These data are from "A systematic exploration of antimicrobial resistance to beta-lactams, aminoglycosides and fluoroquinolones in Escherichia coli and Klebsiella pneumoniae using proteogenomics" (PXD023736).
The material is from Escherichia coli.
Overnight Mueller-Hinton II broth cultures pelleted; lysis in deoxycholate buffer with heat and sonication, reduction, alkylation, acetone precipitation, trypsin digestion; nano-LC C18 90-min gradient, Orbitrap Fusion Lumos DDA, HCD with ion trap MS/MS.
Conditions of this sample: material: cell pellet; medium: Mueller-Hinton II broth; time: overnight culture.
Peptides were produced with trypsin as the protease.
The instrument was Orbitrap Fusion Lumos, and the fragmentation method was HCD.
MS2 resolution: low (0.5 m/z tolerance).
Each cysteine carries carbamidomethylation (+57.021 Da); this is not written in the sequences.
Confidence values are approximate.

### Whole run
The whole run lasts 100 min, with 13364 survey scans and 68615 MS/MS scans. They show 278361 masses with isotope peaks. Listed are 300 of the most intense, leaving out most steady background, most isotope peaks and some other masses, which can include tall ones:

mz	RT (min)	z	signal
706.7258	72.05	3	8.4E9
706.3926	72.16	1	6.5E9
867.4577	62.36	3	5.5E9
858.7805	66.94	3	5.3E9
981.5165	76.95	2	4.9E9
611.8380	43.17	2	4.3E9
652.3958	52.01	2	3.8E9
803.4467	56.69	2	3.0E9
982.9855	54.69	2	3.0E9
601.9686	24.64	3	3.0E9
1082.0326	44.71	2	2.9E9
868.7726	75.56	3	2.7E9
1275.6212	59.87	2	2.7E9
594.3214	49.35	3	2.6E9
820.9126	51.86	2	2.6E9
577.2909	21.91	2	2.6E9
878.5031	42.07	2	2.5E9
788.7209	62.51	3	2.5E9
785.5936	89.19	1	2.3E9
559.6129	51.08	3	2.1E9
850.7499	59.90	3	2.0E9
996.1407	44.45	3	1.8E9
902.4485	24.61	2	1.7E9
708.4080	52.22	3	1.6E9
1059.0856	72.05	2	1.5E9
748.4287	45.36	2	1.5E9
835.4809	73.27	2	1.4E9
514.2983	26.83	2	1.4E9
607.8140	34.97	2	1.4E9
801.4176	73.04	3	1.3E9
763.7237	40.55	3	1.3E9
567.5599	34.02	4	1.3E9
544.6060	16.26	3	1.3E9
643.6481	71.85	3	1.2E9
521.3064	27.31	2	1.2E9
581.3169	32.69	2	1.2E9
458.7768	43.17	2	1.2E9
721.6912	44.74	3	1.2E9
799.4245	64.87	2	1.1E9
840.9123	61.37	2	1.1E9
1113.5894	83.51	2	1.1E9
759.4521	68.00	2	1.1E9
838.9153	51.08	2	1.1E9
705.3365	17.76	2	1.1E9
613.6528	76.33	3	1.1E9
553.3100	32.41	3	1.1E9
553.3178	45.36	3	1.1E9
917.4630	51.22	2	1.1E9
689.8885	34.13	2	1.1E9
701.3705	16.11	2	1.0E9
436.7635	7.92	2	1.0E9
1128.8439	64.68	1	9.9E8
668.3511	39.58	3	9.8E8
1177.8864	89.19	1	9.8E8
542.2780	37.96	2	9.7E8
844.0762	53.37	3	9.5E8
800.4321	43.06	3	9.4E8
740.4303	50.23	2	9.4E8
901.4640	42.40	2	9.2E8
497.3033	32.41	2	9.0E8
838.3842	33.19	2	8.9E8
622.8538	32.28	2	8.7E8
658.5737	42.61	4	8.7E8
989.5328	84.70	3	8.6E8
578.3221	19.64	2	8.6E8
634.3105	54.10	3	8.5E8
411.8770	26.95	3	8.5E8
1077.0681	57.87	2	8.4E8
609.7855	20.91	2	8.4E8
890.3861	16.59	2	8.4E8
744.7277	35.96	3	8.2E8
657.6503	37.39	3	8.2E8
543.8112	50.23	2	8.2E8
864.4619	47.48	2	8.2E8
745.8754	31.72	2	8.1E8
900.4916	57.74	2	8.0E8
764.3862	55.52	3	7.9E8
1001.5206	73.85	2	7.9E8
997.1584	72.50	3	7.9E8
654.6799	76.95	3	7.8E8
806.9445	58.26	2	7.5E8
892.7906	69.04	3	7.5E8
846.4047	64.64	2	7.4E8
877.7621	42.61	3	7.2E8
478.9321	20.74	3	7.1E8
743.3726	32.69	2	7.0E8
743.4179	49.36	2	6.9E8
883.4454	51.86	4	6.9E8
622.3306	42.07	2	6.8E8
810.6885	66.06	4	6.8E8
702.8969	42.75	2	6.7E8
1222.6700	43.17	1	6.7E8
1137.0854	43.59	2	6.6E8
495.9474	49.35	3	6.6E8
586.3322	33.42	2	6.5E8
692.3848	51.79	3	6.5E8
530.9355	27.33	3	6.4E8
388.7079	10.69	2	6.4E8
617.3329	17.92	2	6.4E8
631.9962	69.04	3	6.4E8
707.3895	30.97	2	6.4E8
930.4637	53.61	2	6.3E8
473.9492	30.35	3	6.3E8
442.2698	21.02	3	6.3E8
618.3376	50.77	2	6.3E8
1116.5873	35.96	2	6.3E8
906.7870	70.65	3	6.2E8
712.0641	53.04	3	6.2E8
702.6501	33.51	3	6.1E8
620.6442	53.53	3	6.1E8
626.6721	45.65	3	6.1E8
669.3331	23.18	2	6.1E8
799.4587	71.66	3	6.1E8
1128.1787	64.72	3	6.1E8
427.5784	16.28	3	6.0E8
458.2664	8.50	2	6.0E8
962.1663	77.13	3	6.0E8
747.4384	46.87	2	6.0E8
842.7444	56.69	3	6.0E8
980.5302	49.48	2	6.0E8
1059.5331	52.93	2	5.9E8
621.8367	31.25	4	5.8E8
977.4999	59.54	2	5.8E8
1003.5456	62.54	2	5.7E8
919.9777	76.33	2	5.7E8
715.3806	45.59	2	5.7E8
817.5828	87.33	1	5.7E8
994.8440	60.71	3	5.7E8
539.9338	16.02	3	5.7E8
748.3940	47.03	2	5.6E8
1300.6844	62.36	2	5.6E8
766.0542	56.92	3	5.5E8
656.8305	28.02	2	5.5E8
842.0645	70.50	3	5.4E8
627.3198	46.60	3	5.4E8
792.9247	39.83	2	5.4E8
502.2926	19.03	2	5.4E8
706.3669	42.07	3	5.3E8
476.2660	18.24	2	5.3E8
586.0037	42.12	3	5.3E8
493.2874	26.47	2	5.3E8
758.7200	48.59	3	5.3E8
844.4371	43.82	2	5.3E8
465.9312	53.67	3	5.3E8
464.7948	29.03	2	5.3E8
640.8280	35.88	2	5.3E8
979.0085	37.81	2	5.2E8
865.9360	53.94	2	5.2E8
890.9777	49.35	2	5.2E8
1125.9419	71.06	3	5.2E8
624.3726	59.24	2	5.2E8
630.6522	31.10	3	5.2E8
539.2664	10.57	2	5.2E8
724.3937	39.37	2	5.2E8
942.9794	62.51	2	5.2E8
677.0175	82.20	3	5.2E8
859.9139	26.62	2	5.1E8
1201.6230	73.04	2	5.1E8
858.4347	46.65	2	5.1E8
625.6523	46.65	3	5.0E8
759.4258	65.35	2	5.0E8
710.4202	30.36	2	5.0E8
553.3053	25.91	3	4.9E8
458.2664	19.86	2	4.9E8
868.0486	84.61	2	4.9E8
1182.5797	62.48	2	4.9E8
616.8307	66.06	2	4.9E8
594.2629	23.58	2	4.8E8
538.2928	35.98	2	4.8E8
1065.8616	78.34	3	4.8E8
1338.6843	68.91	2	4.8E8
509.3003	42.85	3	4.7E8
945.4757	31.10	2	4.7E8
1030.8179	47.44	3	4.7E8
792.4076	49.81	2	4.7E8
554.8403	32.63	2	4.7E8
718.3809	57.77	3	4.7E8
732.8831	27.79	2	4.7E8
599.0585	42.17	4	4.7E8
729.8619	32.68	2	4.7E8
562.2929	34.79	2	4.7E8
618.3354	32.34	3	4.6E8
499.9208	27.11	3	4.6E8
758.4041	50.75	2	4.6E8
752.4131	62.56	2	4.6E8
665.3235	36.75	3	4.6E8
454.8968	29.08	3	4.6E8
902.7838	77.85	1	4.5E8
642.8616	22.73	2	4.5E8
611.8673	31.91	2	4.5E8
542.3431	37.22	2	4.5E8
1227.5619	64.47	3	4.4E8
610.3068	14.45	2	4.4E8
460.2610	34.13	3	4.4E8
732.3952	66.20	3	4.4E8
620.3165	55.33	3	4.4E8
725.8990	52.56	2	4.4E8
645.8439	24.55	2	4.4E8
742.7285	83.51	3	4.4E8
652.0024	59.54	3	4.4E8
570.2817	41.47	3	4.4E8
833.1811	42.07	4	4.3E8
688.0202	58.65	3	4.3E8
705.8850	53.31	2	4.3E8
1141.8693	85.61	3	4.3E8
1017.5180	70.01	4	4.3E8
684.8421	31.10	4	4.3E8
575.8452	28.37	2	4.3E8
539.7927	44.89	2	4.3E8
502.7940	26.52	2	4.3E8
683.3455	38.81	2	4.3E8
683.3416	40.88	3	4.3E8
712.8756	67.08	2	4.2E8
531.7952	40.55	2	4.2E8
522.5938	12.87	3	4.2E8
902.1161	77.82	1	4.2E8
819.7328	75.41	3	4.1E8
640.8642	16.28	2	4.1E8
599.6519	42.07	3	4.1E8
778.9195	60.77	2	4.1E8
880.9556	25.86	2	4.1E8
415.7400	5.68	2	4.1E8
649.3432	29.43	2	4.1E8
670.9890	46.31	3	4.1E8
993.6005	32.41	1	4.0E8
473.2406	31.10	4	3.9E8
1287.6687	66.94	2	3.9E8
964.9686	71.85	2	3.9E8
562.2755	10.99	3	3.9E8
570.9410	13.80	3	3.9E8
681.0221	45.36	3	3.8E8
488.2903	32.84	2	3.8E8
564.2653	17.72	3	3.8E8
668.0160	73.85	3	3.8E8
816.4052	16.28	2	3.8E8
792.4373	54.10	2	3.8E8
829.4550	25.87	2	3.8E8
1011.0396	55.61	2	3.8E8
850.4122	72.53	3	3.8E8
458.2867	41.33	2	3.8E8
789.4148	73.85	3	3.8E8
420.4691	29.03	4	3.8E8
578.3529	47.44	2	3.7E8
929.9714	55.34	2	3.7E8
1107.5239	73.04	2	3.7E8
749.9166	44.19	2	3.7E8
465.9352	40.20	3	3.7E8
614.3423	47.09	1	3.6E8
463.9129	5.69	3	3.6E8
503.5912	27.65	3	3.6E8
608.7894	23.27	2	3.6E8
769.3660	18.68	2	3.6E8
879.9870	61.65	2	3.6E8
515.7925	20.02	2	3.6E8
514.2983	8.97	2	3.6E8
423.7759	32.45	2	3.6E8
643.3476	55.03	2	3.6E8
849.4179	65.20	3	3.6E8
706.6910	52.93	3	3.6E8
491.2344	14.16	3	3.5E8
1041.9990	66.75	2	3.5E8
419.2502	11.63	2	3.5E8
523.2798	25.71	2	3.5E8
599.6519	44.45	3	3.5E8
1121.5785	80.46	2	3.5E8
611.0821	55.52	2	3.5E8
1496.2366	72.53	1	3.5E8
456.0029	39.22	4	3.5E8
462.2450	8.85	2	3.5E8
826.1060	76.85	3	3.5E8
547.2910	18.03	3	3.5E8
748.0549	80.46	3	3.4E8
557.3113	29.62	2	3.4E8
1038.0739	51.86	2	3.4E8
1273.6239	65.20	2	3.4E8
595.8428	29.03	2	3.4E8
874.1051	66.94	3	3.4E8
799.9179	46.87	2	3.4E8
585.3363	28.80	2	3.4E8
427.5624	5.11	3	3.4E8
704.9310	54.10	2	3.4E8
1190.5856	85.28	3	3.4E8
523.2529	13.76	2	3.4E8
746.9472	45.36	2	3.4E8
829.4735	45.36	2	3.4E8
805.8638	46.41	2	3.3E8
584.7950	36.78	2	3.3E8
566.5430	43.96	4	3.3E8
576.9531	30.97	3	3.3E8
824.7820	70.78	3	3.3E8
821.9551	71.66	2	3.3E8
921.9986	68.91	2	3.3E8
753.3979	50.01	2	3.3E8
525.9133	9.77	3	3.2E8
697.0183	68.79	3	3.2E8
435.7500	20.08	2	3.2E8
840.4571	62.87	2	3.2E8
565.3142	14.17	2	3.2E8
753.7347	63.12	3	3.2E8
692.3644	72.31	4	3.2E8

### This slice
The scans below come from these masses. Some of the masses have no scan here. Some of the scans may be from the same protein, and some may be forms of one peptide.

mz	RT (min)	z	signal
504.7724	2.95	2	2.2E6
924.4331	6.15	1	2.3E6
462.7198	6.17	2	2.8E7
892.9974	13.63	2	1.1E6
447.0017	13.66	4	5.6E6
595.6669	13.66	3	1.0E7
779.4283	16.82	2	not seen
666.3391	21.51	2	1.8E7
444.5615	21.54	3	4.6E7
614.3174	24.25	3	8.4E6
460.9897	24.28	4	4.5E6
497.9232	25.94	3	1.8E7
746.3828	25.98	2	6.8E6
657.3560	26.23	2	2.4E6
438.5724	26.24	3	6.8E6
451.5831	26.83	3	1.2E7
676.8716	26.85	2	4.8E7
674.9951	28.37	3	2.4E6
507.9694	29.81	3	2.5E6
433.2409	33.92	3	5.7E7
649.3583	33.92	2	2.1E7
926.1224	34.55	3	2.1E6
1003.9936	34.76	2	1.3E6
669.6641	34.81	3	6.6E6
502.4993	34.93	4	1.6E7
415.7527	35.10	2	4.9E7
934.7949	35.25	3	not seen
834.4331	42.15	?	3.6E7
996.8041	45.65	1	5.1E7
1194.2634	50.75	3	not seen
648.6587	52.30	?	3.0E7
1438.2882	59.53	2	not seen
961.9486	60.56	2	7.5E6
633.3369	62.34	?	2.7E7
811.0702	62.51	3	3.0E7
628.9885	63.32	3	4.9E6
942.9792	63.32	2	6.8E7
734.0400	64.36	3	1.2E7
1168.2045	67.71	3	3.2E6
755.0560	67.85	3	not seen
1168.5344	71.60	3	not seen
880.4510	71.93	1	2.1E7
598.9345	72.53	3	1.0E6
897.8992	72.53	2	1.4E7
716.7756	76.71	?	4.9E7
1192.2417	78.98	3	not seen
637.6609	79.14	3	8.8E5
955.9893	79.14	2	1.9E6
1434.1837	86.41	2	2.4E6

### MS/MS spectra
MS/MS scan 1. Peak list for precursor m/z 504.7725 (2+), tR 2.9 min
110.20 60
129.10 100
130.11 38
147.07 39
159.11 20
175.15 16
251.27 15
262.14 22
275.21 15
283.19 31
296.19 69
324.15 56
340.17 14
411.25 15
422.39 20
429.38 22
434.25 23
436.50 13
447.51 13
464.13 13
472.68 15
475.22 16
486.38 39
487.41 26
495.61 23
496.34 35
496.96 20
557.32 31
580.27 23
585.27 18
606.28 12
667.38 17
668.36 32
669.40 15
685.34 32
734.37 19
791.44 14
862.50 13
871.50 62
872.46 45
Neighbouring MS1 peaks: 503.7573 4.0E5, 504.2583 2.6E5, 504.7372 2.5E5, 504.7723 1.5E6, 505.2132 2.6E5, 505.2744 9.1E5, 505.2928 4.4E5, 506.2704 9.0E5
First choice: HWQAGPGKK - 0.99
Protein: Aldehyde reductase YahK (yahK, P75691)
Matched peaks:
147.07 → y1
275.21 → y2
429.38 → y4
486.38 → y5
557.32 → y6
685.34 → y7
871.50 → y8
436.50 → y8++
324.15 → b2
262.14 → b4++
580.27 → b5
734.37 → b7
862.50 → b8
129.10 → y1-H2O
411.25 → y4-H2O
667.38 → y7-H2O
434.25 → b3-H2O
296.19 → a2
495.61 → p-H2O++
159.11 → Imm-W

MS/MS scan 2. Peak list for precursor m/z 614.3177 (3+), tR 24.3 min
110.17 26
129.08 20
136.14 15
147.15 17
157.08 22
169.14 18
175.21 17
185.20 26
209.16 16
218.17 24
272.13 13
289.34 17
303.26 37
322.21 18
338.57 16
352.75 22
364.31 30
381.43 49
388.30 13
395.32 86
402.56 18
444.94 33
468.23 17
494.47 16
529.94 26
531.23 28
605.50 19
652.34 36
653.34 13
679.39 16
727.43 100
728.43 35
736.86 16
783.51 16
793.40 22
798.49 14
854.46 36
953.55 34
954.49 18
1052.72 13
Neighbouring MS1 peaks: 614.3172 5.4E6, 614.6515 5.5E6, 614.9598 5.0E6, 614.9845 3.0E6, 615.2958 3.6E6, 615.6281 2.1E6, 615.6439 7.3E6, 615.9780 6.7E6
First choice: LAHAMGAHVVAFTTSEAK - 0.99
Protein: Aldehyde reductase YahK (yahK, P75691)
Matched peaks:
147.15 → y1
218.17 → y2
783.51 → y7
854.46 → y8
953.55 → y9
1052.72 → y10
185.20 → b2
322.21 → b3
652.34 → b7
395.32 → b8++
444.94 → b9++
494.47 → b10++
529.94 → b11++
129.08 → y1-H2O
468.23 → y9-H2O++
157.08 → a2
110.17 → Imm-H
653.34 → b7 isotope
954.49 → y9 isotope

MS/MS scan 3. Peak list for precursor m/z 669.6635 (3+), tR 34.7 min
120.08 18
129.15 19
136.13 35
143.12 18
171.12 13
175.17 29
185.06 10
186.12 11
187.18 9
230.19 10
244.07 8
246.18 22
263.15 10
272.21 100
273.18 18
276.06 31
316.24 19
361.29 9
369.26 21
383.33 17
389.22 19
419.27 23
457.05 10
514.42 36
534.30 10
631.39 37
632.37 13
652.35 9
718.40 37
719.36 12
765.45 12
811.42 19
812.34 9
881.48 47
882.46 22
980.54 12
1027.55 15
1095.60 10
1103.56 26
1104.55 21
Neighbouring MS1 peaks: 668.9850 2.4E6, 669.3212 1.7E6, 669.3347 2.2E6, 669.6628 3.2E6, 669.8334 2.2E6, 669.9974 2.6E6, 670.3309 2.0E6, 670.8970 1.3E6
First choice: KTHNQGVFDVYSPDMLR - 0.99
Protein: PFL-like enzyme TdcE (tdcE, P42632)
Matched peaks:
175.17 → y1
419.27 → y3
534.30 → y4
631.39 → y5
316.24 → y5++
718.40 → y6
881.48 → y7
980.54 → y8
1095.60 → y9
230.19 → b2
765.45 → b7
383.33 → b7++
457.05 → b8++
1027.55 → b9
514.42 → b9++
120.08 → Imm-F
136.13 → Imm-Y
632.37 → y5 isotope
719.36 → y6 isotope
882.46 → y7 isotope

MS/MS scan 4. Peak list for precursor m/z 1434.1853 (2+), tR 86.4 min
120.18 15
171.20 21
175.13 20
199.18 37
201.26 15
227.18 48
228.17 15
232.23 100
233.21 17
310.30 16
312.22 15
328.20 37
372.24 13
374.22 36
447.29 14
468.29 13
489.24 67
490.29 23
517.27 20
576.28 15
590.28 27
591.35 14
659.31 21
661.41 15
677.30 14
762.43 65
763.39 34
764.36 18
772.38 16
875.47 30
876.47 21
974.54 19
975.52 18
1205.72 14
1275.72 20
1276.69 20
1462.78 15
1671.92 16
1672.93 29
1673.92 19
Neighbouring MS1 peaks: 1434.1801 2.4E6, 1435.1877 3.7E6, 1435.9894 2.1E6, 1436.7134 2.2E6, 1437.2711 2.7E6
First choice: TPEFDSLFSGDPIWATEVIGGMGLDGR - 0.90
Protein: PFL-like enzyme TdcE (tdcE, P42632)
Matched peaks:
175.13 → y1
232.23 → y2
517.27 → y5
762.43 → y8
875.47 → y9
974.54 → y10
1275.72 → y13
1671.92 → y16
199.18 → b2
328.20 → b3
590.28 → b5
677.30 → b6
310.30 → b3-H2O
659.31 → b6-H2O
772.38 → b7-H2O
171.20 → a2
447.29 → a4
120.18 → Imm-F
591.35 → b5 isotope
763.39 → y8 isotope
876.47 → y9 isotope

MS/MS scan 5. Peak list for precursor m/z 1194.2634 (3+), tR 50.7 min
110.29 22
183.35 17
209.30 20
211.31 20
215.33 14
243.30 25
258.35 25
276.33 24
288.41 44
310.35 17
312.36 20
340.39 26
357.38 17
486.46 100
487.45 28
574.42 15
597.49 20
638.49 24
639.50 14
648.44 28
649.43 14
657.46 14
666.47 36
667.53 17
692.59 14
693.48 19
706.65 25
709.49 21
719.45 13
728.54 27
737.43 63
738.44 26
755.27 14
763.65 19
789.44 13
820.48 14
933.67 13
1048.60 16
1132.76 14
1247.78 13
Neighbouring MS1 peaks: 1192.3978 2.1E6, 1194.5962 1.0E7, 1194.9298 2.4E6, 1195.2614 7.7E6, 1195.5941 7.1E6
First choice: IENATHAPVDFDTNIATTITAHDAGYINQPLEK - 0.90
Protein: PFL-like enzyme TdcE (tdcE, P42632)
Matched peaks:
276.33 → y2
486.46 → y4
728.54 → y6
1132.76 → y10
1247.78 → y11
243.30 → b2
357.38 → b3
666.47 → b6
737.43 → b7
933.67 → b9
1048.60 → b10
706.65 → b13++
763.65 → b14++
258.35 → y2-H2O
597.49 → y5-NH3
340.39 → b3-NH3
648.44 → b6-H2O
719.45 → b7-H2O
215.33 → a2
638.49 → a6
709.49 → a7
110.29 → Imm-H
487.45 → y4 isotope
667.53 → b6 isotope
738.44 → b7 isotope

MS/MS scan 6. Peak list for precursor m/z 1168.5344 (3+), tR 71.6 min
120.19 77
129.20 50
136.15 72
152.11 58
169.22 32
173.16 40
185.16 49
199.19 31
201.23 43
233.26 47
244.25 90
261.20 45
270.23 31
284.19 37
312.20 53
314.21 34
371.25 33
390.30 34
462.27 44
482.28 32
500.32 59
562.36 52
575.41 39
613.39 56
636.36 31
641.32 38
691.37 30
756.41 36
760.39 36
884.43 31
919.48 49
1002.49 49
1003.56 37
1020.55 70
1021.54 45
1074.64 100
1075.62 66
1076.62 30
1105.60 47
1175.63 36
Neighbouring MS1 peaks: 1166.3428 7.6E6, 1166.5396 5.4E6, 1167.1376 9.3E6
First choice: DFIQHN(deam)YTPYEGDESFLAEATPATTELWEK - 0.85
Protein: PFL-like enzyme TdcE (tdcE, P42632)
Matched peaks:
462.27 → y3
575.41 → y4
1074.64 → y9
1175.63 → y10
756.41 → b6
919.48 → b7
1020.55 → b8
129.20 → y1-H2O
1002.49 → b8-H2O
120.19 → Imm-F
136.15 → Imm-Y
1003.56 → b8-H2O isotope
1021.54 → b8 isotope
1075.62 → y9 isotope

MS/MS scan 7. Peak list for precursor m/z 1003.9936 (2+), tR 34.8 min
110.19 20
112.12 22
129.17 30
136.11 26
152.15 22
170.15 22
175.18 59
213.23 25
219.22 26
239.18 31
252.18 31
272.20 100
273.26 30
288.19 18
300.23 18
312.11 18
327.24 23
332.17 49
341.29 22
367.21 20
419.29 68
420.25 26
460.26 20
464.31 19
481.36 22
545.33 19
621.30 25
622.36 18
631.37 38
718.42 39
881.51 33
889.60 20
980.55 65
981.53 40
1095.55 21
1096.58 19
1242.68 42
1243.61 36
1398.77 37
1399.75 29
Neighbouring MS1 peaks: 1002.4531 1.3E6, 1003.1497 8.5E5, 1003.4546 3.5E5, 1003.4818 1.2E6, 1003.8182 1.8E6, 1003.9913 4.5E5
Same neutral mass as scan 3, in a different charge state and at about the same time. Recurring here: that scan's y1, y3, y5, y6, y7, y8 and y9.
First choice: KTHNQGVFDVYSPDMLR - 0.99
Protein: PFL-like enzyme TdcE (tdcE, P42632)
Matched peaks:
175.18 → y1
288.19 → y2
419.29 → y3
631.37 → y5
718.42 → y6
881.51 → y7
980.55 → y8
1095.55 → y9
1242.68 → y10
1398.77 → y12
889.60 → y15++
367.21 → b3
481.36 → b4
213.23 → b2-NH3
464.31 → b4-NH3
110.19 → Imm-H
136.11 → Imm-Y
420.25 → y3 isotope
981.53 → y8 isotope
1243.61 → y10 isotope
1399.75 → y12 isotope

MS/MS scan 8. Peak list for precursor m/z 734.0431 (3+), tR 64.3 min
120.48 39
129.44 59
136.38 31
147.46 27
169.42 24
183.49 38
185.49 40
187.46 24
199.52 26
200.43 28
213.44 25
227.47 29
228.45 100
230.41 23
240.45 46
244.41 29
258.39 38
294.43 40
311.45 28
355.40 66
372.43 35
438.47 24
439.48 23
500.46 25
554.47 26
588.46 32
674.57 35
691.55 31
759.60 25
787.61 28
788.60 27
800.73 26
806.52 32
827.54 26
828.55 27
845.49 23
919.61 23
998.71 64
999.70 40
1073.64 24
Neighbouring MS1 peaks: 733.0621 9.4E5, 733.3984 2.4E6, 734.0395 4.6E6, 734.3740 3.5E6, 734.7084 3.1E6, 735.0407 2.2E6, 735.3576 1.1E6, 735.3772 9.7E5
First choice: AGVLNEQQAQELIDHFIM(ox)K - 0.90
Protein: PFL-like enzyme TdcE (tdcE, P42632)
Matched peaks:
147.46 → y1
294.43 → y2
554.47 → y4
691.55 → y5
806.52 → y6
919.61 → y7
228.45 → b3
438.47 → b5-NH3
200.43 → a3
129.44 → b2 or y1-H2O
120.48 → Imm-F

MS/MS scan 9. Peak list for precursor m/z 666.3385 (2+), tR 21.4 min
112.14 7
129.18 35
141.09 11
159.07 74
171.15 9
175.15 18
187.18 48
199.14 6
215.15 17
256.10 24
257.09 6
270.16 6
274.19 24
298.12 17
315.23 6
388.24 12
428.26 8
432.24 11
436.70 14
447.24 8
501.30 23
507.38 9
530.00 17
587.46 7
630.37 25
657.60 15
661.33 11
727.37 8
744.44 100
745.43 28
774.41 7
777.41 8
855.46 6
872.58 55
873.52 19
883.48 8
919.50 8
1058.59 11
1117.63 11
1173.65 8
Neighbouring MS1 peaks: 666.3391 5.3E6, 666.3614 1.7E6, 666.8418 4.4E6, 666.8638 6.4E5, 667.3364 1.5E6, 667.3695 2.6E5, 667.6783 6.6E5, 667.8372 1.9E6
First choice: GTDWKNEINVR - 0.99
Protein: PFL-like enzyme TdcE (tdcE, P42632)
Matched peaks:
175.15 → y1
388.24 → y3
501.30 → y4
630.37 → y5
744.44 → y6
872.58 → y7
436.70 → y7++
1058.59 → y8
1173.65 → y9
587.46 → y9++
727.37 → y6-NH3
855.46 → y7-NH3
141.09 → b2-H2O
256.10 → b3-H2O
432.24 → a4
274.19 → y2 or b3
530.00 → y8++ or b9++
657.60 → p-H2O++
745.43 → y6 isotope
873.52 → y7 isotope

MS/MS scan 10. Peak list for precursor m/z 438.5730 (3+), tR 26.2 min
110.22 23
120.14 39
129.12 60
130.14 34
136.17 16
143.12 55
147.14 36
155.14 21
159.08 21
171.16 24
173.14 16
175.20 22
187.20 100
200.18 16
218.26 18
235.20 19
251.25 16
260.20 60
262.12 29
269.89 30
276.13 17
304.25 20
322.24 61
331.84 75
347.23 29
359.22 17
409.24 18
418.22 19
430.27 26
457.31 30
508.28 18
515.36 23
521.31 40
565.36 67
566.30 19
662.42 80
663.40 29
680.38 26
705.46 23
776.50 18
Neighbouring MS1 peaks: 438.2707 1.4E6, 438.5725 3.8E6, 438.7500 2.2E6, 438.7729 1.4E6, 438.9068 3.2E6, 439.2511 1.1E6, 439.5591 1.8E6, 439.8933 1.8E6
First choice: ALHPFGGINM(ox)IK - 0.99
Protein: PFL-like enzyme TdcE (tdcE, P42632)
Matched peaks:
147.14 → y1
260.20 → y2
521.31 → y4
565.36 → y10++
322.24 → b3
680.38 → b7
129.12 → y1-H2O
304.25 → b3-H2O
331.84 → b7-H2O++
110.22 → Imm-H
120.14 → Imm-F

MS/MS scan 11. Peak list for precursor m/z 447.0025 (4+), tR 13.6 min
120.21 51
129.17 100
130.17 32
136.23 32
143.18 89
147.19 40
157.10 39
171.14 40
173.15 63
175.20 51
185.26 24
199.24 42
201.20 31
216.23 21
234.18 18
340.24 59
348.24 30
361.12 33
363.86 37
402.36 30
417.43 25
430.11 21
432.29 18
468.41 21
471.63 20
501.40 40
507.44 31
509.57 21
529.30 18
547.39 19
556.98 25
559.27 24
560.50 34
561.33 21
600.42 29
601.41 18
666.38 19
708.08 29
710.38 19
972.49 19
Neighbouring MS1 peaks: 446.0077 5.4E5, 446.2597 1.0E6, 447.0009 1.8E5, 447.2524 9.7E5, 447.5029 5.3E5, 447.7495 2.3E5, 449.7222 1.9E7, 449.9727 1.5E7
First choice: AVAEGASKVDGAEVVVKR - 0.90
Protein: NAD(P)H dehydrogenase (quinone) (wrbA, P0A8G6) (or a close relative)
Matched peaks:
175.20 → y1
402.36 → y3
501.40 → y4
600.42 → y5
972.49 → y9
708.08 → y14++
171.14 → b2
157.10 → y1-H2O
143.18 → a2

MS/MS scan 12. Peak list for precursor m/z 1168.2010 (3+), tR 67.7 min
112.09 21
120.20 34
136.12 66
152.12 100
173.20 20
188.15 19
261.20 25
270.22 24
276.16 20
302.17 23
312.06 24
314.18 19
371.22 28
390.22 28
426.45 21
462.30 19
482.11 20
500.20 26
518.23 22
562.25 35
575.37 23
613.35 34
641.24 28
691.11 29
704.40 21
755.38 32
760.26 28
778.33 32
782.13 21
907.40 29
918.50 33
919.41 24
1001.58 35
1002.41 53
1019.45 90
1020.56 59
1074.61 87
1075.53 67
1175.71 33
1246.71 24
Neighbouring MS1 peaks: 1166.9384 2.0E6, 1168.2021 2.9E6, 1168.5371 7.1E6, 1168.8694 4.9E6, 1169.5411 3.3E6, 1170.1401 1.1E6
Compared with scan 6, the neutral mass is about 1.00 Da lighter. The peaks in common include that scan's y3, y4, y9 and y10.
First choice: DFIQHNYTPYEGDESFLAEATPATTELWEK - 0.90
Protein: PFL-like enzyme TdcE (tdcE, P42632)
Matched peaks:
276.16 → y2
462.30 → y3
575.37 → y4
704.40 → y5
1074.61 → y9
1175.71 → y10
1246.71 → y11
641.24 → b5
755.38 → b6
918.50 → b7
1001.58 → b8-H2O
1002.41 → b8-NH3
1019.45 → b8 or y18++
120.20 → Imm-F
136.12 → Imm-Y
919.41 → b7 isotope
1075.53 → y9 isotope

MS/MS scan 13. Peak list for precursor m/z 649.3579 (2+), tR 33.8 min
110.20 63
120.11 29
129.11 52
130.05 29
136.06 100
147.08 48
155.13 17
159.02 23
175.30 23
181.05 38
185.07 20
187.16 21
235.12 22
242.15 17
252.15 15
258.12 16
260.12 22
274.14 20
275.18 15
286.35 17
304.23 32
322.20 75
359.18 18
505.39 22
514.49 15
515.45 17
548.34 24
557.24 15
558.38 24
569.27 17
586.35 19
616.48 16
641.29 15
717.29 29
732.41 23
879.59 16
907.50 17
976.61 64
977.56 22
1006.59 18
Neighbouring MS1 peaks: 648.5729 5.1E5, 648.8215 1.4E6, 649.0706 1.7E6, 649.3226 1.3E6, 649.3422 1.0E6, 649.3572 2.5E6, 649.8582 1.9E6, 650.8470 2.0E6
Relative to scan 10, the neutral mass is about 16.00 Da lighter. Shared peaks include that scan's b3, y1 and y2. Moved by the same mass, divided by the ion's charge: that scan's y4 to 505.39, y10++ to 557.24.
First choice: ALHPFGGINMIK - 0.99
Protein: PFL-like enzyme TdcE (tdcE, P42632)
Matched peaks:
147.08 → y1
260.12 → y2
505.39 → y4
732.41 → y7
879.59 → y8
976.61 → y9
557.24 → y10++
185.07 → b2
322.20 → b3
907.50 → b9
129.11 → y1-H2O
242.15 → y2-H2O
304.23 → b3-H2O
548.34 → b5-H2O
110.20 → Imm-H
120.11 → Imm-F
977.56 → y9 isotope

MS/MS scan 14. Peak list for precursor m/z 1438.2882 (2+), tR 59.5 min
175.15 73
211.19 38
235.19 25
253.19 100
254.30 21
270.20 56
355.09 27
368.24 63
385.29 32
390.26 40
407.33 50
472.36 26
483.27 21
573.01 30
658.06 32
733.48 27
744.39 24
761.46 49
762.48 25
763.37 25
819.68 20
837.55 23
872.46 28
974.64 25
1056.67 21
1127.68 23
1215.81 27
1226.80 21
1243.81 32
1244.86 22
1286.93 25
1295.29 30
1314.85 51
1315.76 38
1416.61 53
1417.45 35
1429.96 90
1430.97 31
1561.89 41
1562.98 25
First choice: IRHPQEQLAAVAPLLCAGITTYSPLR - 0.90
Protein: Aldehyde reductase YahK (yahK, P75691)
Matched peaks:
175.15 → y1
385.29 → y3
472.36 → y4
837.55 → y7
1561.89 → y14
270.20 → b2
407.33 → b3
761.46 → b6
1243.81 → b11
1314.85 → b12
819.68 → b15++
368.24 → y3-NH3
253.19 → b2-NH3
390.26 → b3-NH3
744.39 → b6-NH3
872.46 → b7-NH3
1056.67 → b9-NH3
1127.68 → b10-NH3
1226.80 → b11-NH3
733.48 → a6
974.64 → a8
1215.81 → a11
762.48 → b6 isotope
1244.86 → b11 isotope
1315.76 → b12 isotope
1562.98 → y14 isotope

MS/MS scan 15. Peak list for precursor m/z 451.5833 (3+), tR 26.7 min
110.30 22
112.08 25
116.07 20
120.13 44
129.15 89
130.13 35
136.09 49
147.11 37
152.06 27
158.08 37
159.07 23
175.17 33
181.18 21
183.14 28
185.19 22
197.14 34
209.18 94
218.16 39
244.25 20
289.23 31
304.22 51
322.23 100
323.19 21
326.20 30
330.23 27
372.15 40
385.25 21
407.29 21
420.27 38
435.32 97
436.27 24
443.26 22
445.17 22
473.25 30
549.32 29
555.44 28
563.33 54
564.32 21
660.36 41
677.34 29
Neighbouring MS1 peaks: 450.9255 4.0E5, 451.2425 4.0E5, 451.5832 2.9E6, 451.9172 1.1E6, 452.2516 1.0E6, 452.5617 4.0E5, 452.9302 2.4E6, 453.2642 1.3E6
First choice: HALLQIQEMAAK - 0.99
Protein: PFL-like enzyme TdcE (tdcE, P42632)
Matched peaks:
147.11 → y1
218.16 → y2
289.23 → y3
420.27 → y4
549.32 → y5
677.34 → y6
209.18 → b2
322.23 → b3
435.32 → b4
563.33 → b5
129.15 → y1-H2O
304.22 → b3-H2O
181.18 → a2
407.29 → a4
436.27 → b4 isotope
564.32 → b5 isotope

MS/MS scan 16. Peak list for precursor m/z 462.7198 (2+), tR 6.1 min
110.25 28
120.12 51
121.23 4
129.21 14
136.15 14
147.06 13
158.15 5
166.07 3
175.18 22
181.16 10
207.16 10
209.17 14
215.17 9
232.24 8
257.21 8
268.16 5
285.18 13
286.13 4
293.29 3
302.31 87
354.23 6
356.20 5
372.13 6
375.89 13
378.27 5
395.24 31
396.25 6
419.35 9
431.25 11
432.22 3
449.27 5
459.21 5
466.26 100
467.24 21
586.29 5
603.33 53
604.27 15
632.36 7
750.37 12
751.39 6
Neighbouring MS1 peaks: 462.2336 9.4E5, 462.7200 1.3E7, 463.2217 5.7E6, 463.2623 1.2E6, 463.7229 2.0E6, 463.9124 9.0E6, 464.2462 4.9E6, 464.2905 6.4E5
First choice: SSFHAYGR - 0.99
Protein: PFL-like enzyme TdcE (tdcE, P42632)
Matched peaks:
232.24 → y2
395.24 → y3
466.26 → y4
603.33 → y5
302.31 → y5++
419.35 → y7++
459.21 → b4
158.15 → y1-NH3
215.17 → y2-NH3
378.27 → y3-NH3
449.27 → y4-NH3
586.29 → y5-NH3
147.06 → a2
431.25 → a4
175.18 → y1 or b2
375.89 → y6++ or b7++
750.37 → y6 or b7
110.25 → Imm-H
120.12 → Imm-F
136.15 → Imm-Y
396.25 → y3 isotope
467.24 → y4 isotope
604.27 → y5 isotope

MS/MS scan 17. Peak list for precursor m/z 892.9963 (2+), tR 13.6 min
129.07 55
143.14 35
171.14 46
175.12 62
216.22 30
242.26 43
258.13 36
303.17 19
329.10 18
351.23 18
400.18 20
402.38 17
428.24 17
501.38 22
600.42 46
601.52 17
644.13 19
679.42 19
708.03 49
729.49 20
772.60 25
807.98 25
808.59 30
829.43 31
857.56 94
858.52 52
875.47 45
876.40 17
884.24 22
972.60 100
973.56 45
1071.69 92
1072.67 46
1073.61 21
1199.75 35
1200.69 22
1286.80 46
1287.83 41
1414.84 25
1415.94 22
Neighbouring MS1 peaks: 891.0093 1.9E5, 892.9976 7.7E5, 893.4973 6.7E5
Same neutral mass as scan 11, in a different charge state and at about the same time. Recurring here: that scan's b2, y1, y3, y4, y5, y9 and y14++.
First choice: AVAEGASKVDGAEVVVKR - 0.99
Protein: NAD(P)H dehydrogenase (quinone) (wrbA, P0A8G6) (or a close relative)
Matched peaks:
175.12 → y1
303.17 → y2
402.38 → y3
501.38 → y4
600.42 → y5
729.49 → y6
857.56 → y8
972.60 → y9
1071.69 → y10
1199.75 → y11
1286.80 → y12
644.13 → y12++
679.42 → y13++
1414.84 → y14
708.03 → y14++
772.60 → y15++
807.98 → y16++
171.14 → b2
242.26 → b3
428.24 → b5
143.14 → a2
400.18 → a5
884.24 → p-H2O++
601.52 → y5 isotope
858.52 → y8 isotope
973.56 → y9 isotope
1072.67 → y10 isotope
1200.69 → y11 isotope
1287.83 → y12 isotope
1415.94 → y14 isotope

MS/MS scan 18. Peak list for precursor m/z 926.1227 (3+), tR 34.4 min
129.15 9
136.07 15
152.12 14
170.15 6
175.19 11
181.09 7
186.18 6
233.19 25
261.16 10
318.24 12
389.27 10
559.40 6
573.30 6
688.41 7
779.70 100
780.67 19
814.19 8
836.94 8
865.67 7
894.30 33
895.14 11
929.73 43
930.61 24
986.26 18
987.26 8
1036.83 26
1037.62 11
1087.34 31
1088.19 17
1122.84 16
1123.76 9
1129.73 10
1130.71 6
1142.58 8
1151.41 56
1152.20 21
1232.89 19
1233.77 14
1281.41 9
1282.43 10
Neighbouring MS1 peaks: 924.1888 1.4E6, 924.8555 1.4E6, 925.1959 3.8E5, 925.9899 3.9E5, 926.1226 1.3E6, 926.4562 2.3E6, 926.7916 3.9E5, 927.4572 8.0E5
First choice: GGTPYGATTIAGGDGSRQPSQEELSIAR - 0.99
Protein: NAD(P)H dehydrogenase (quinone) (wrbA, P0A8G6) (or a close relative)
Matched peaks:
175.19 → y1
559.40 → y5
688.41 → y6
1129.73 → y10
779.70 → y14++
836.94 → y15++
865.67 → y16++
894.30 → y17++
929.73 → y18++
986.26 → y19++
1036.83 → y20++
1087.34 → y21++
1122.84 → y22++
1151.41 → y23++
1232.89 → y24++
1281.41 → y25++
136.07 → Imm-Y
1130.71 → y10 isotope

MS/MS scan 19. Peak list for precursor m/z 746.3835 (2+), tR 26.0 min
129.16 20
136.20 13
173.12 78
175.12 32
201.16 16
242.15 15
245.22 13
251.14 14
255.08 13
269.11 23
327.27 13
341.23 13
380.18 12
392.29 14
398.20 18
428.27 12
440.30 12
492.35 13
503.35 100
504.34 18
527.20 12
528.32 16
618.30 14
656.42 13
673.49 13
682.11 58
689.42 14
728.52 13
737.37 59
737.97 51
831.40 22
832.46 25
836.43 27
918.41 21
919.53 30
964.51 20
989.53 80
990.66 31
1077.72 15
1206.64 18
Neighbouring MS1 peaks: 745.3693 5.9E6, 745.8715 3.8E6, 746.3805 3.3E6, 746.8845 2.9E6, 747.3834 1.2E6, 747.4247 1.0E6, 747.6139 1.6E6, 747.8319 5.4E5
First choice: ERELQFADLQSR - 0.99
Protein: PFL-like enzyme TdcE (tdcE, P42632)
Matched peaks:
175.12 → y1
503.35 → y4
618.30 → y5
689.42 → y6
836.43 → y7
964.51 → y8
1077.72 → y9
1206.64 → y10
682.11 → y11++
528.32 → b4
656.42 → b5
989.53 → b8
245.22 → y2-NH3
269.11 → b2-NH3
398.20 → b3-NH3
737.37 → p-H2O++
504.34 → y4 isotope
990.66 → b8 isotope

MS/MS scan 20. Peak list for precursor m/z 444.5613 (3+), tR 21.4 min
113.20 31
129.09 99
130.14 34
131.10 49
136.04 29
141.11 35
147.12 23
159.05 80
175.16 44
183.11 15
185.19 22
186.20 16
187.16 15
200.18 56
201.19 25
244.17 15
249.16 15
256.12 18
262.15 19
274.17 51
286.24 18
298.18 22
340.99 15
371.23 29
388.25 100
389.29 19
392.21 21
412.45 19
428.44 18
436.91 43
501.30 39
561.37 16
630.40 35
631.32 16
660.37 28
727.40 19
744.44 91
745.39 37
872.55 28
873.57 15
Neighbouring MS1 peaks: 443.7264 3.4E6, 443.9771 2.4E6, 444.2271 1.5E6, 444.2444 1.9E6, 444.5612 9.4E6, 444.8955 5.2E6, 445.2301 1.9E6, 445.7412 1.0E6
The same neutral mass as scan 9, at another charge and at about the same time. Recurring here: that scan's y1, y3, y4, y5, y6, y7 and y7++.
First choice: GTDWKNEINVR - 0.99
Protein: PFL-like enzyme TdcE (tdcE, P42632)
Matched peaks:
175.16 → y1
388.25 → y3
501.30 → y4
630.40 → y5
744.44 → y6
872.55 → y7
436.91 → y7++
392.21 → y9+++
371.23 → y3-NH3
727.40 → y6-NH3
141.11 → b2-H2O
131.10 → a2
256.12 → b3-H2O or y2-H2O
274.17 → b3 or y2
389.29 → y3 isotope
631.32 → y5 isotope
745.39 → y6 isotope
873.57 → y7 isotope

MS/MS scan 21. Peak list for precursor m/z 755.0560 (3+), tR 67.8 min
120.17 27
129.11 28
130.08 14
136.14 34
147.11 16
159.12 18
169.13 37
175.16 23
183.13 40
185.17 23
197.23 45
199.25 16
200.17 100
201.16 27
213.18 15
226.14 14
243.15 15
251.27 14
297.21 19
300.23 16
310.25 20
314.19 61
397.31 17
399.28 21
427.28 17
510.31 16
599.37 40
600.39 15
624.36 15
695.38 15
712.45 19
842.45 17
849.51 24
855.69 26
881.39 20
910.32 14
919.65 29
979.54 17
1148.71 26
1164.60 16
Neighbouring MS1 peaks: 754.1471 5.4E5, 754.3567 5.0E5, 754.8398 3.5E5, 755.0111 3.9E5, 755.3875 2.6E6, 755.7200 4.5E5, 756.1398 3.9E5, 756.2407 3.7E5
First choice: AQNIPVLSYLANHFASMTGTK - 0.90
Protein: Threonine/serine transporter TdcC (tdcC, P0AAD9)
Matched peaks:
147.11 → y1
624.36 → y6
695.38 → y7
842.45 → y8
979.54 → y9
1164.60 → y11
510.31 → y14+++
200.17 → b2
314.19 → b3
427.28 → b4
129.11 → y1-H2O
183.13 → b2-NH3
297.21 → b3-NH3
399.28 → a4
120.17 → Imm-F
136.14 → Imm-Y

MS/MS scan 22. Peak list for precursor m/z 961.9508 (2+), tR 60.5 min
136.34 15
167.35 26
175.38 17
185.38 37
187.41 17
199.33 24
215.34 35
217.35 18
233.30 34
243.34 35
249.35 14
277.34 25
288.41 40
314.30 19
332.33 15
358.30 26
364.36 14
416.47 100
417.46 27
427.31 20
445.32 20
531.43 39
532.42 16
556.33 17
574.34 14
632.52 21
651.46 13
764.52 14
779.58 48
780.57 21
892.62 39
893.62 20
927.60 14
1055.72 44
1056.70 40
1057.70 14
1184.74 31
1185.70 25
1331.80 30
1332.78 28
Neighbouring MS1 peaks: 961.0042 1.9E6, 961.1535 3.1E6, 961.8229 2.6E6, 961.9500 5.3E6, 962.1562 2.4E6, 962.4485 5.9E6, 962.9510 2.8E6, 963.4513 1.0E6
First choice: EMDSEFEYLFTDLRK - 0.99
Protein: PFL-like enzyme TdcE (tdcE, P42632)
Matched peaks:
416.47 → y3
531.43 → y4
632.52 → y5
779.58 → y6
892.62 → y7
1055.72 → y8
1184.74 → y9
1331.80 → y10
358.30 → b3-H2O
445.32 → b4-H2O
574.34 → b5-H2O
233.30 → a2
136.34 → Imm-Y
417.46 → y3 isotope
532.42 → y4 isotope
780.57 → y6 isotope
893.62 → y7 isotope
1185.70 → y9 isotope
1332.78 → y10 isotope

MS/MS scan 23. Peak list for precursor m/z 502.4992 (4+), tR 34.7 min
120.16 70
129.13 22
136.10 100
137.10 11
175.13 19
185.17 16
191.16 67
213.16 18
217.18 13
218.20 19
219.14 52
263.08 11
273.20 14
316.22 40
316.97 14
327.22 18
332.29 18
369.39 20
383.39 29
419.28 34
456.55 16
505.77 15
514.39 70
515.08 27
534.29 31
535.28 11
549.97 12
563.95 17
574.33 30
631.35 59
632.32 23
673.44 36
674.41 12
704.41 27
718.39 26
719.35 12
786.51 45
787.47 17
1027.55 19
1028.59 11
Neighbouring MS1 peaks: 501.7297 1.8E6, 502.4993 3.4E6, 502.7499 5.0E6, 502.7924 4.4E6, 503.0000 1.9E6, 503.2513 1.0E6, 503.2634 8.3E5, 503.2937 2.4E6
The same neutral mass as scan 3, at another charge and at about the same time. Shared peaks include that scan's b9, b9++, y1, y3, y4, y5, y5++ and y6.
First choice: KTHNQGVFDVYSPDMLR - 0.99
Protein: PFL-like enzyme TdcE (tdcE, P42632)
Matched peaks:
175.13 → y1
419.28 → y3
534.29 → y4
631.35 → y5
316.22 → y5++
718.39 → y6
383.39 → b7++
1027.55 → b9
514.39 → b9++
563.95 → b10++
574.33 → b15+++
213.16 → b2-NH3
120.16 → Imm-F
136.10 → Imm-Y
535.28 → y4 isotope
632.32 → y5 isotope
719.35 → y6 isotope
1028.59 → b9 isotope

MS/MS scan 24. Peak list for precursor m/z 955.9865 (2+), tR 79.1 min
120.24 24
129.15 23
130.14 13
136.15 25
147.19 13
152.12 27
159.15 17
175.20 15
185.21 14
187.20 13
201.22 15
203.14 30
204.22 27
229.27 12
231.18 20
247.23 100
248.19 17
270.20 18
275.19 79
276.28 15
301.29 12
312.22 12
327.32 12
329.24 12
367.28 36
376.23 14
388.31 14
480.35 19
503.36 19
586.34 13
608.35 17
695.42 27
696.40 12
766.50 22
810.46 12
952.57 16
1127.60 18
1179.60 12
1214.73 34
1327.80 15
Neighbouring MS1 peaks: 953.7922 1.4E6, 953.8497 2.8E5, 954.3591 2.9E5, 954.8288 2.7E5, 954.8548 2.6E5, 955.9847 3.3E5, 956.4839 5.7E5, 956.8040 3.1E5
First choice: (+26)-TFLDQTGGLWASGALYGK - 0.85
Protein: NAD(P)H dehydrogenase (quinone) (wrbA, P0A8G6) (or a close relative)
Matched peaks:
147.19 → y1
204.22 → y2
367.28 → y3
480.35 → y4
608.35 → y6
695.42 → y7
766.50 → y8
952.57 → y9
1179.60 → y12
275.19 → b2
388.31 → b3
503.36 → b4
129.15 → y1-H2O
187.20 → y2-NH3
1127.60 → b10-H2O
247.23 → a2
120.24 → Imm-F
136.15 → Imm-Y
159.15 → Imm-W
696.40 → y7 isotope

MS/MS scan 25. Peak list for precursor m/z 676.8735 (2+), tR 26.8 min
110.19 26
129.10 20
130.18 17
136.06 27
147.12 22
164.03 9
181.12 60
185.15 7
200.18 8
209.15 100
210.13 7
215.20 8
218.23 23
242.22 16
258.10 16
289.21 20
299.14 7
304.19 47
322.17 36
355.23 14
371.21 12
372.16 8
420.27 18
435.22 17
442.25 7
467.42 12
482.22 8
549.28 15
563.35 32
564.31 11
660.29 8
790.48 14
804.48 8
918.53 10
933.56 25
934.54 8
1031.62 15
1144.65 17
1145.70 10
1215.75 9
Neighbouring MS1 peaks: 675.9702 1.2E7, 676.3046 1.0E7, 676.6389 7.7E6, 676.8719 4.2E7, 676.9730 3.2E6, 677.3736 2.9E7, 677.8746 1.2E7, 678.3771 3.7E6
The same neutral mass as scan 15, at another charge and at about the same time. Recurring here: scan 15's b3, b4, b5, y1, y2, y3, y4 and y5.
First choice: HALLQIQEMAAK - 0.99
Protein: PFL-like enzyme TdcE (tdcE, P42632)
Matched peaks:
147.12 → y1
218.23 → y2
289.21 → y3
420.27 → y4
549.28 → y5
790.48 → y7
918.53 → y8
1031.62 → y9
1144.65 → y10
1215.75 → y11
209.15 → b2
322.17 → b3
435.22 → b4
563.35 → b5
804.48 → b7
933.56 → b8
467.42 → b8++
129.10 → y1-H2O
200.18 → y2-H2O
660.29 → y6-NH3
304.19 → b3-H2O
181.12 → a2
564.31 → b5 isotope
934.54 → b8 isotope
1145.70 → y10 isotope

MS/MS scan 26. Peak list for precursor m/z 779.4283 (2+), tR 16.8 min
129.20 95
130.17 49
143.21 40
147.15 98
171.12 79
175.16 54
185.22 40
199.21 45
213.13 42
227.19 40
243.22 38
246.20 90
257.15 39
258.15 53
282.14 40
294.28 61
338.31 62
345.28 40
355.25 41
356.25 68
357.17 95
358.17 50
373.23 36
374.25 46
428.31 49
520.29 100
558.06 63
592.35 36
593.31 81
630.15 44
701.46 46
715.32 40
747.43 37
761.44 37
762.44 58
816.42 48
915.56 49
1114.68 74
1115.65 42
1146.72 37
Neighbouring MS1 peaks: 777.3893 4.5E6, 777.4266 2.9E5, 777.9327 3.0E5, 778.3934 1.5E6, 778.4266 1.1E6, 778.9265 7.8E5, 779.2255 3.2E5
First choice: VAEGASKVDGAEVVVK - 0.99
Protein: NAD(P)H dehydrogenase (quinone) (wrbA, P0A8G6) (or a close relative)
Matched peaks:
147.15 → y1
246.20 → y2
345.28 → y3
701.46 → y7
816.42 → y8
915.56 → y9
630.15 → y13++
171.12 → b2
357.17 → b4
428.31 → b5
1114.68 → b12
282.14 → b3-H2O
143.21 → a2
1115.65 → b12 isotope

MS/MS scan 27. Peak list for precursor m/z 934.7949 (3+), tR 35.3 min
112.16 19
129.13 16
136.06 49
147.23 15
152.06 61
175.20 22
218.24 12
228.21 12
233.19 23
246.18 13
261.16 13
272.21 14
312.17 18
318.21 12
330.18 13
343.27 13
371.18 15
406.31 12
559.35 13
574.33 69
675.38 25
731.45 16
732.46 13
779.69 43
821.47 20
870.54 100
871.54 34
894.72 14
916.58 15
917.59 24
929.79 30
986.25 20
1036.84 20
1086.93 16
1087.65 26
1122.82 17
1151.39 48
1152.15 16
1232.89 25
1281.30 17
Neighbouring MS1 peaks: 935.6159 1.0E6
First choice: (+26)-GGTPYGATTIAGGDGSRQPSQEELSIAR - 0.30
Protein: NAD(P)H dehydrogenase (quinone) (wrbA, P0A8G6) (or a close relative), if the peptide is right
Matched peaks:
175.20 → y1
246.18 → y2
779.69 → y14++
986.25 → y19++
1036.84 → y20++
1086.93 → y21++
1151.39 → y23++
1232.89 → y24++
1281.30 → y25++
731.45 → b8
228.21 → y2-H2O
559.35 → y5 or b6
929.79 → y18++ or b20++
1122.82 → y22++ or b23++
136.06 → Imm-Y

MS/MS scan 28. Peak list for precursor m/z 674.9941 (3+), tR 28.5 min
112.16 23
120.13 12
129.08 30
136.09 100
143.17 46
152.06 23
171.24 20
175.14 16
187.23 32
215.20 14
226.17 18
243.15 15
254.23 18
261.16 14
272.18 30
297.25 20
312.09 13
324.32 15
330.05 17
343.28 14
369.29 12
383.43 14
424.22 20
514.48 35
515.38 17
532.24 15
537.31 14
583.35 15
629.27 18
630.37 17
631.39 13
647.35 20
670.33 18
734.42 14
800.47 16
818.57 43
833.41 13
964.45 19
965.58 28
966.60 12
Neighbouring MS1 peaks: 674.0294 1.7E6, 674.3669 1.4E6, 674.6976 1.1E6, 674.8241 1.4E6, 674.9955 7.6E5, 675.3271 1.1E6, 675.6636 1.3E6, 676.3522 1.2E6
Compared with scan 7, the neutral mass is about 15.99 Da heavier. Shared peaks include scan 7's y1. Shifted by that mass: that scan's y5 to 647.35, y6 to 734.42.
First choice: KTHNQGVFDVYSPDM(ox)LR - 0.90
Protein: PFL-like enzyme TdcE (tdcE, P42632)
Matched peaks:
175.14 → y1
647.35 → y5
324.32 → y5++
734.42 → y6
383.43 → b7++
514.48 → b9++
343.28 → b9+++
532.24 → y4-H2O
629.27 → y5-H2O
120.13 → Imm-F
136.09 → Imm-Y

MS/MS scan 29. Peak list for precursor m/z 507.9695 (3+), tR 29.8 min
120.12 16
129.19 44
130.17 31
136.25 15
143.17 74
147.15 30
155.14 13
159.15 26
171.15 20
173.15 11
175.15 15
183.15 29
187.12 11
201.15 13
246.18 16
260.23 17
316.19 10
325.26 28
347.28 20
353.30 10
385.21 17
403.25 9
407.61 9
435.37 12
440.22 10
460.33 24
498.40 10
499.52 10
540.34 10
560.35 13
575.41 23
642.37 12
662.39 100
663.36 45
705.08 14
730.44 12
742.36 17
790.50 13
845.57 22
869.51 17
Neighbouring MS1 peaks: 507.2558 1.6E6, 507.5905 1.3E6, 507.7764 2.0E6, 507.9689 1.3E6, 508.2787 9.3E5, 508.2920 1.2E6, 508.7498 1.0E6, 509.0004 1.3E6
First choice: KVGVVGIGGLGHMGIK - 0.90
Protein: Aldehyde reductase YahK (yahK, P75691)
Matched peaks:
147.15 → y1
260.23 → y2
159.15 → y3++
642.37 → y6
869.51 → y9
435.37 → y9++
143.17 → b3++
540.34 → b6
129.19 → y1-H2O
460.33 → b11-H2O++

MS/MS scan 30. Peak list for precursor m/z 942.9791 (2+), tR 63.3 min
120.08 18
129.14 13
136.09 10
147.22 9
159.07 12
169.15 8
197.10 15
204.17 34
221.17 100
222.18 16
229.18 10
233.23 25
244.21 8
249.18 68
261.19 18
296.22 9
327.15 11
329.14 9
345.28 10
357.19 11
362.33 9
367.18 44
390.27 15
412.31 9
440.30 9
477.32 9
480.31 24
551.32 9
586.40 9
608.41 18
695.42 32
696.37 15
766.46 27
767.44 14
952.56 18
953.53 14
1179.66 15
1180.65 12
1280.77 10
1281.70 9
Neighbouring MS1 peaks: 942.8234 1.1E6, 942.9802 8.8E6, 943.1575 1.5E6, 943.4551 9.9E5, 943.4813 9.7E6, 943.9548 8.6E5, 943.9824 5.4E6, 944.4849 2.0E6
Relative to scan 24, the neutral mass is about 26.01 Da lighter. Shared peaks include that scan's y2, y3, y4, y6, y7, y8, y9 and y12. Moved by the same mass: that scan's b2 to 249.18, b3 to 362.33, b4 to 477.32.
First choice: TFLDQTGGLWASGALYGK - 0.99
Protein: NAD(P)H dehydrogenase (quinone) (wrbA, P0A8G6) (or a close relative)
Matched peaks:
147.22 → y1
204.17 → y2
367.18 → y3
480.31 → y4
551.32 → y5
608.41 → y6
695.42 → y7
766.46 → y8
952.56 → y9
1179.66 → y12
1280.77 → y13
249.18 → b2
362.33 → b3
477.32 → b4
129.14 → y1-H2O
221.17 → a2
120.08 → Imm-F
136.09 → Imm-Y
159.07 → Imm-W
696.37 → y7 isotope
767.44 → y8 isotope
953.53 → y9 isotope
1180.65 → y12 isotope
1281.70 → y13 isotope

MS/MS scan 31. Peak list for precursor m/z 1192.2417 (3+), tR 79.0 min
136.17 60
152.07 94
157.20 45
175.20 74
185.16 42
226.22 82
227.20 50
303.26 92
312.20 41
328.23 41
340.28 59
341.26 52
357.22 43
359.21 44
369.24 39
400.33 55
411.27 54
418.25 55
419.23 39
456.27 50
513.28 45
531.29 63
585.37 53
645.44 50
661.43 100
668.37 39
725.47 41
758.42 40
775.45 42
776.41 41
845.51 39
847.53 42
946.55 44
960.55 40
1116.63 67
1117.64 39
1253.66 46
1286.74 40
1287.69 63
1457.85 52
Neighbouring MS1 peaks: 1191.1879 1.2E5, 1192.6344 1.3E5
First choice: AIAGSMIGGIPETQEMLDFCAEHGIVADIEMIR - 0.90
Protein: Aldehyde reductase YahK (yahK, P75691)
Matched peaks:
175.20 → y1
661.43 → y5
776.41 → y6
847.53 → y7
946.55 → y8
1116.63 → y10
1253.66 → y11
185.16 → b2
400.33 → b5
531.29 → b6
758.42 → b9
1457.85 → b28++
513.28 → b6-H2O
157.20 → a2 or y1-H2O
1117.64 → y10 isotope

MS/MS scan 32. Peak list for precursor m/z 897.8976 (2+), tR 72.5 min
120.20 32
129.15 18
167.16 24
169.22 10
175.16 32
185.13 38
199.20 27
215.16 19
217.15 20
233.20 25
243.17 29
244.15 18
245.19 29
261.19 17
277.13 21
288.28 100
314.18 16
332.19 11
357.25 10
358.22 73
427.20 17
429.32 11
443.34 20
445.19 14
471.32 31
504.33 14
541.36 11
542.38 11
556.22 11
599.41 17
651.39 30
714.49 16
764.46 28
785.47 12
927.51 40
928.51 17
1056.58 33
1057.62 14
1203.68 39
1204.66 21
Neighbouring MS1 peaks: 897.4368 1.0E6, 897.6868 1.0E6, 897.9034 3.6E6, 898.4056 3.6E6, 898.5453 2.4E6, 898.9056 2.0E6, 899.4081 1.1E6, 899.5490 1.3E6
Against scan 22, the neutral mass is about 128.11 Da lighter. Moved by the same mass: that scan's y3 to 288.28 (y2 here), y5 to 504.33 (y4 here), y6 to 651.39 (y5 here), y7 to 764.46 (y6 here), y8 to 927.51 (y7 here).
First choice: EMDSEFEYLFTDLR - 0.99
Protein: PFL-like enzyme TdcE (tdcE, P42632)
Matched peaks:
175.16 → y1
288.28 → y2
504.33 → y4
651.39 → y5
764.46 → y6
927.51 → y7
1056.58 → y8
1203.68 → y9
261.19 → b2
243.17 → b2-H2O
358.22 → b3-H2O
445.19 → b4-H2O
233.20 → a2
120.20 → Imm-F
928.51 → y7 isotope
1057.62 → y8 isotope
1204.66 → y9 isotope

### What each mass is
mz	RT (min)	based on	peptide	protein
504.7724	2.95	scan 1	HWQAGPGKK	yahK
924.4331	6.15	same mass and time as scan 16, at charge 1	SSFHAYGR	tdcE
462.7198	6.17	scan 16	SSFHAYGR	tdcE
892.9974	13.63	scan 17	AVAEGASKVDGAEVVVKR	wrbA (or a close relative)
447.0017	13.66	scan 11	AVAEGASKVDGAEVVVKR	wrbA (or a close relative)
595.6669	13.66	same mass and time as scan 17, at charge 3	AVAEGASKVDGAEVVVKR	wrbA (or a close relative)
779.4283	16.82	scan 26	VAEGASKVDGAEVVVK	wrbA (or a close relative)
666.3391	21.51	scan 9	GTDWKNEINVR	tdcE
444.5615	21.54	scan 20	GTDWKNEINVR	tdcE
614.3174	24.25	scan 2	LAHAMGAHVVAFTTSEAK	yahK
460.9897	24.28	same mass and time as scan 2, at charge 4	LAHAMGAHVVAFTTSEAK	yahK
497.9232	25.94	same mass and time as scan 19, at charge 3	ERELQFADLQSR	tdcE
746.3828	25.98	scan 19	ERELQFADLQSR	tdcE
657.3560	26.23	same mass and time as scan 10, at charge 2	ALHPFGGINM(ox)IK	tdcE
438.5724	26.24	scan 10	ALHPFGGINM(ox)IK	tdcE
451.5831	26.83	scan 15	HALLQIQEMAAK	tdcE
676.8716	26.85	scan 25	HALLQIQEMAAK	tdcE
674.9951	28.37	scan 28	KTHNQGVFDVYSPDM(ox)LR	tdcE
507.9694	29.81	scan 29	KVGVVGIGGLGHMGIK	yahK
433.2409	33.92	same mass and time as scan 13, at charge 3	ALHPFGGINMIK	tdcE
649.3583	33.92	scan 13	ALHPFGGINMIK	tdcE
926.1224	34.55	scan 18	GGTPYGATTIAGGDGSRQPSQEELSIAR	wrbA (or a close relative)
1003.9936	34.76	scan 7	KTHNQGVFDVYSPDMLR	tdcE
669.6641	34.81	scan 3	KTHNQGVFDVYSPDMLR	tdcE
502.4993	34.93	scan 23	KTHNQGVFDVYSPDMLR	tdcE
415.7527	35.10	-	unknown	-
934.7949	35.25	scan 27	(+26)-GGTPYGATTIAGGDGSRQPSQEELSIAR (only a guess)	wrbA (or a close relative), if the peptide is right
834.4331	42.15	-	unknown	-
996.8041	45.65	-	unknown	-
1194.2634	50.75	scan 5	IENATHAPVDFDTNIATTITAHDAGYINQPLEK	tdcE
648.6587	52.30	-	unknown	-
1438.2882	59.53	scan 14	IRHPQEQLAAVAPLLCAGITTYSPLR	yahK
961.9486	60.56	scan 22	EMDSEFEYLFTDLRK	tdcE
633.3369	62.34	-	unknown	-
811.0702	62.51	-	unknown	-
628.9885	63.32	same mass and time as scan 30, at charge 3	TFLDQTGGLWASGALYGK	wrbA (or a close relative)
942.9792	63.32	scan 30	TFLDQTGGLWASGALYGK	wrbA (or a close relative)
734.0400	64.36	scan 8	AGVLNEQQAQELIDHFIM(ox)K	tdcE
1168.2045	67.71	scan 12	DFIQHNYTPYEGDESFLAEATPATTELWEK	tdcE
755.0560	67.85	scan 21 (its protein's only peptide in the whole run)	AQNIPVLSYLANHFASMTGTK	tdcC (rests on one peptide)
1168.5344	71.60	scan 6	DFIQHN(deam)YTPYEGDESFLAEATPATTELWEK	tdcE
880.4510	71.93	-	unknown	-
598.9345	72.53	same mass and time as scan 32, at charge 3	EMDSEFEYLFTDLR	tdcE
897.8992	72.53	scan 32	EMDSEFEYLFTDLR	tdcE
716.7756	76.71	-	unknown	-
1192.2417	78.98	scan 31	AIAGSMIGGIPETQEMLDFCAEHGIVADIEMIR	yahK
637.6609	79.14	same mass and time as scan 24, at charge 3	(+26)-TFLDQTGGLWASGALYGK	wrbA (or a close relative)
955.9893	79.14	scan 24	(+26)-TFLDQTGGLWASGALYGK	wrbA (or a close relative)
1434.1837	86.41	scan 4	TPEFDSLFSGDPIWATEVIGGMGLDGR	tdcE

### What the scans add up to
- Scans 1, 2, 14, 29 and 31: 5 peptides of Aldehyde reductase YahK (yahK, P75691). These scans cover residues 143-210 and 288-320 of its 349 residues.
- Scans 3, 4, 5, 6, 7, 8, 9, 10, 12, 13, 15, 16, 19, 20, 22, 23, 25, 28 and 32: 12 peptides of PFL-like enzyme TdcE (tdcE, P42632). These scans cover residues 21-61, 68-100, 113-163, 200-211, 233-244, 298-316 and 325-351 of its 764 residues.
- Scans 11, 17, 18, 24, 26 and 30: 4 peptides of NAD(P)H dehydrogenase (quinone) (wrbA, P0A8G6). These scans cover residues 21-38, 89-106 and 156-183 of its 198 residues. Each could also come from a close relative. Scan 27 may belong here too.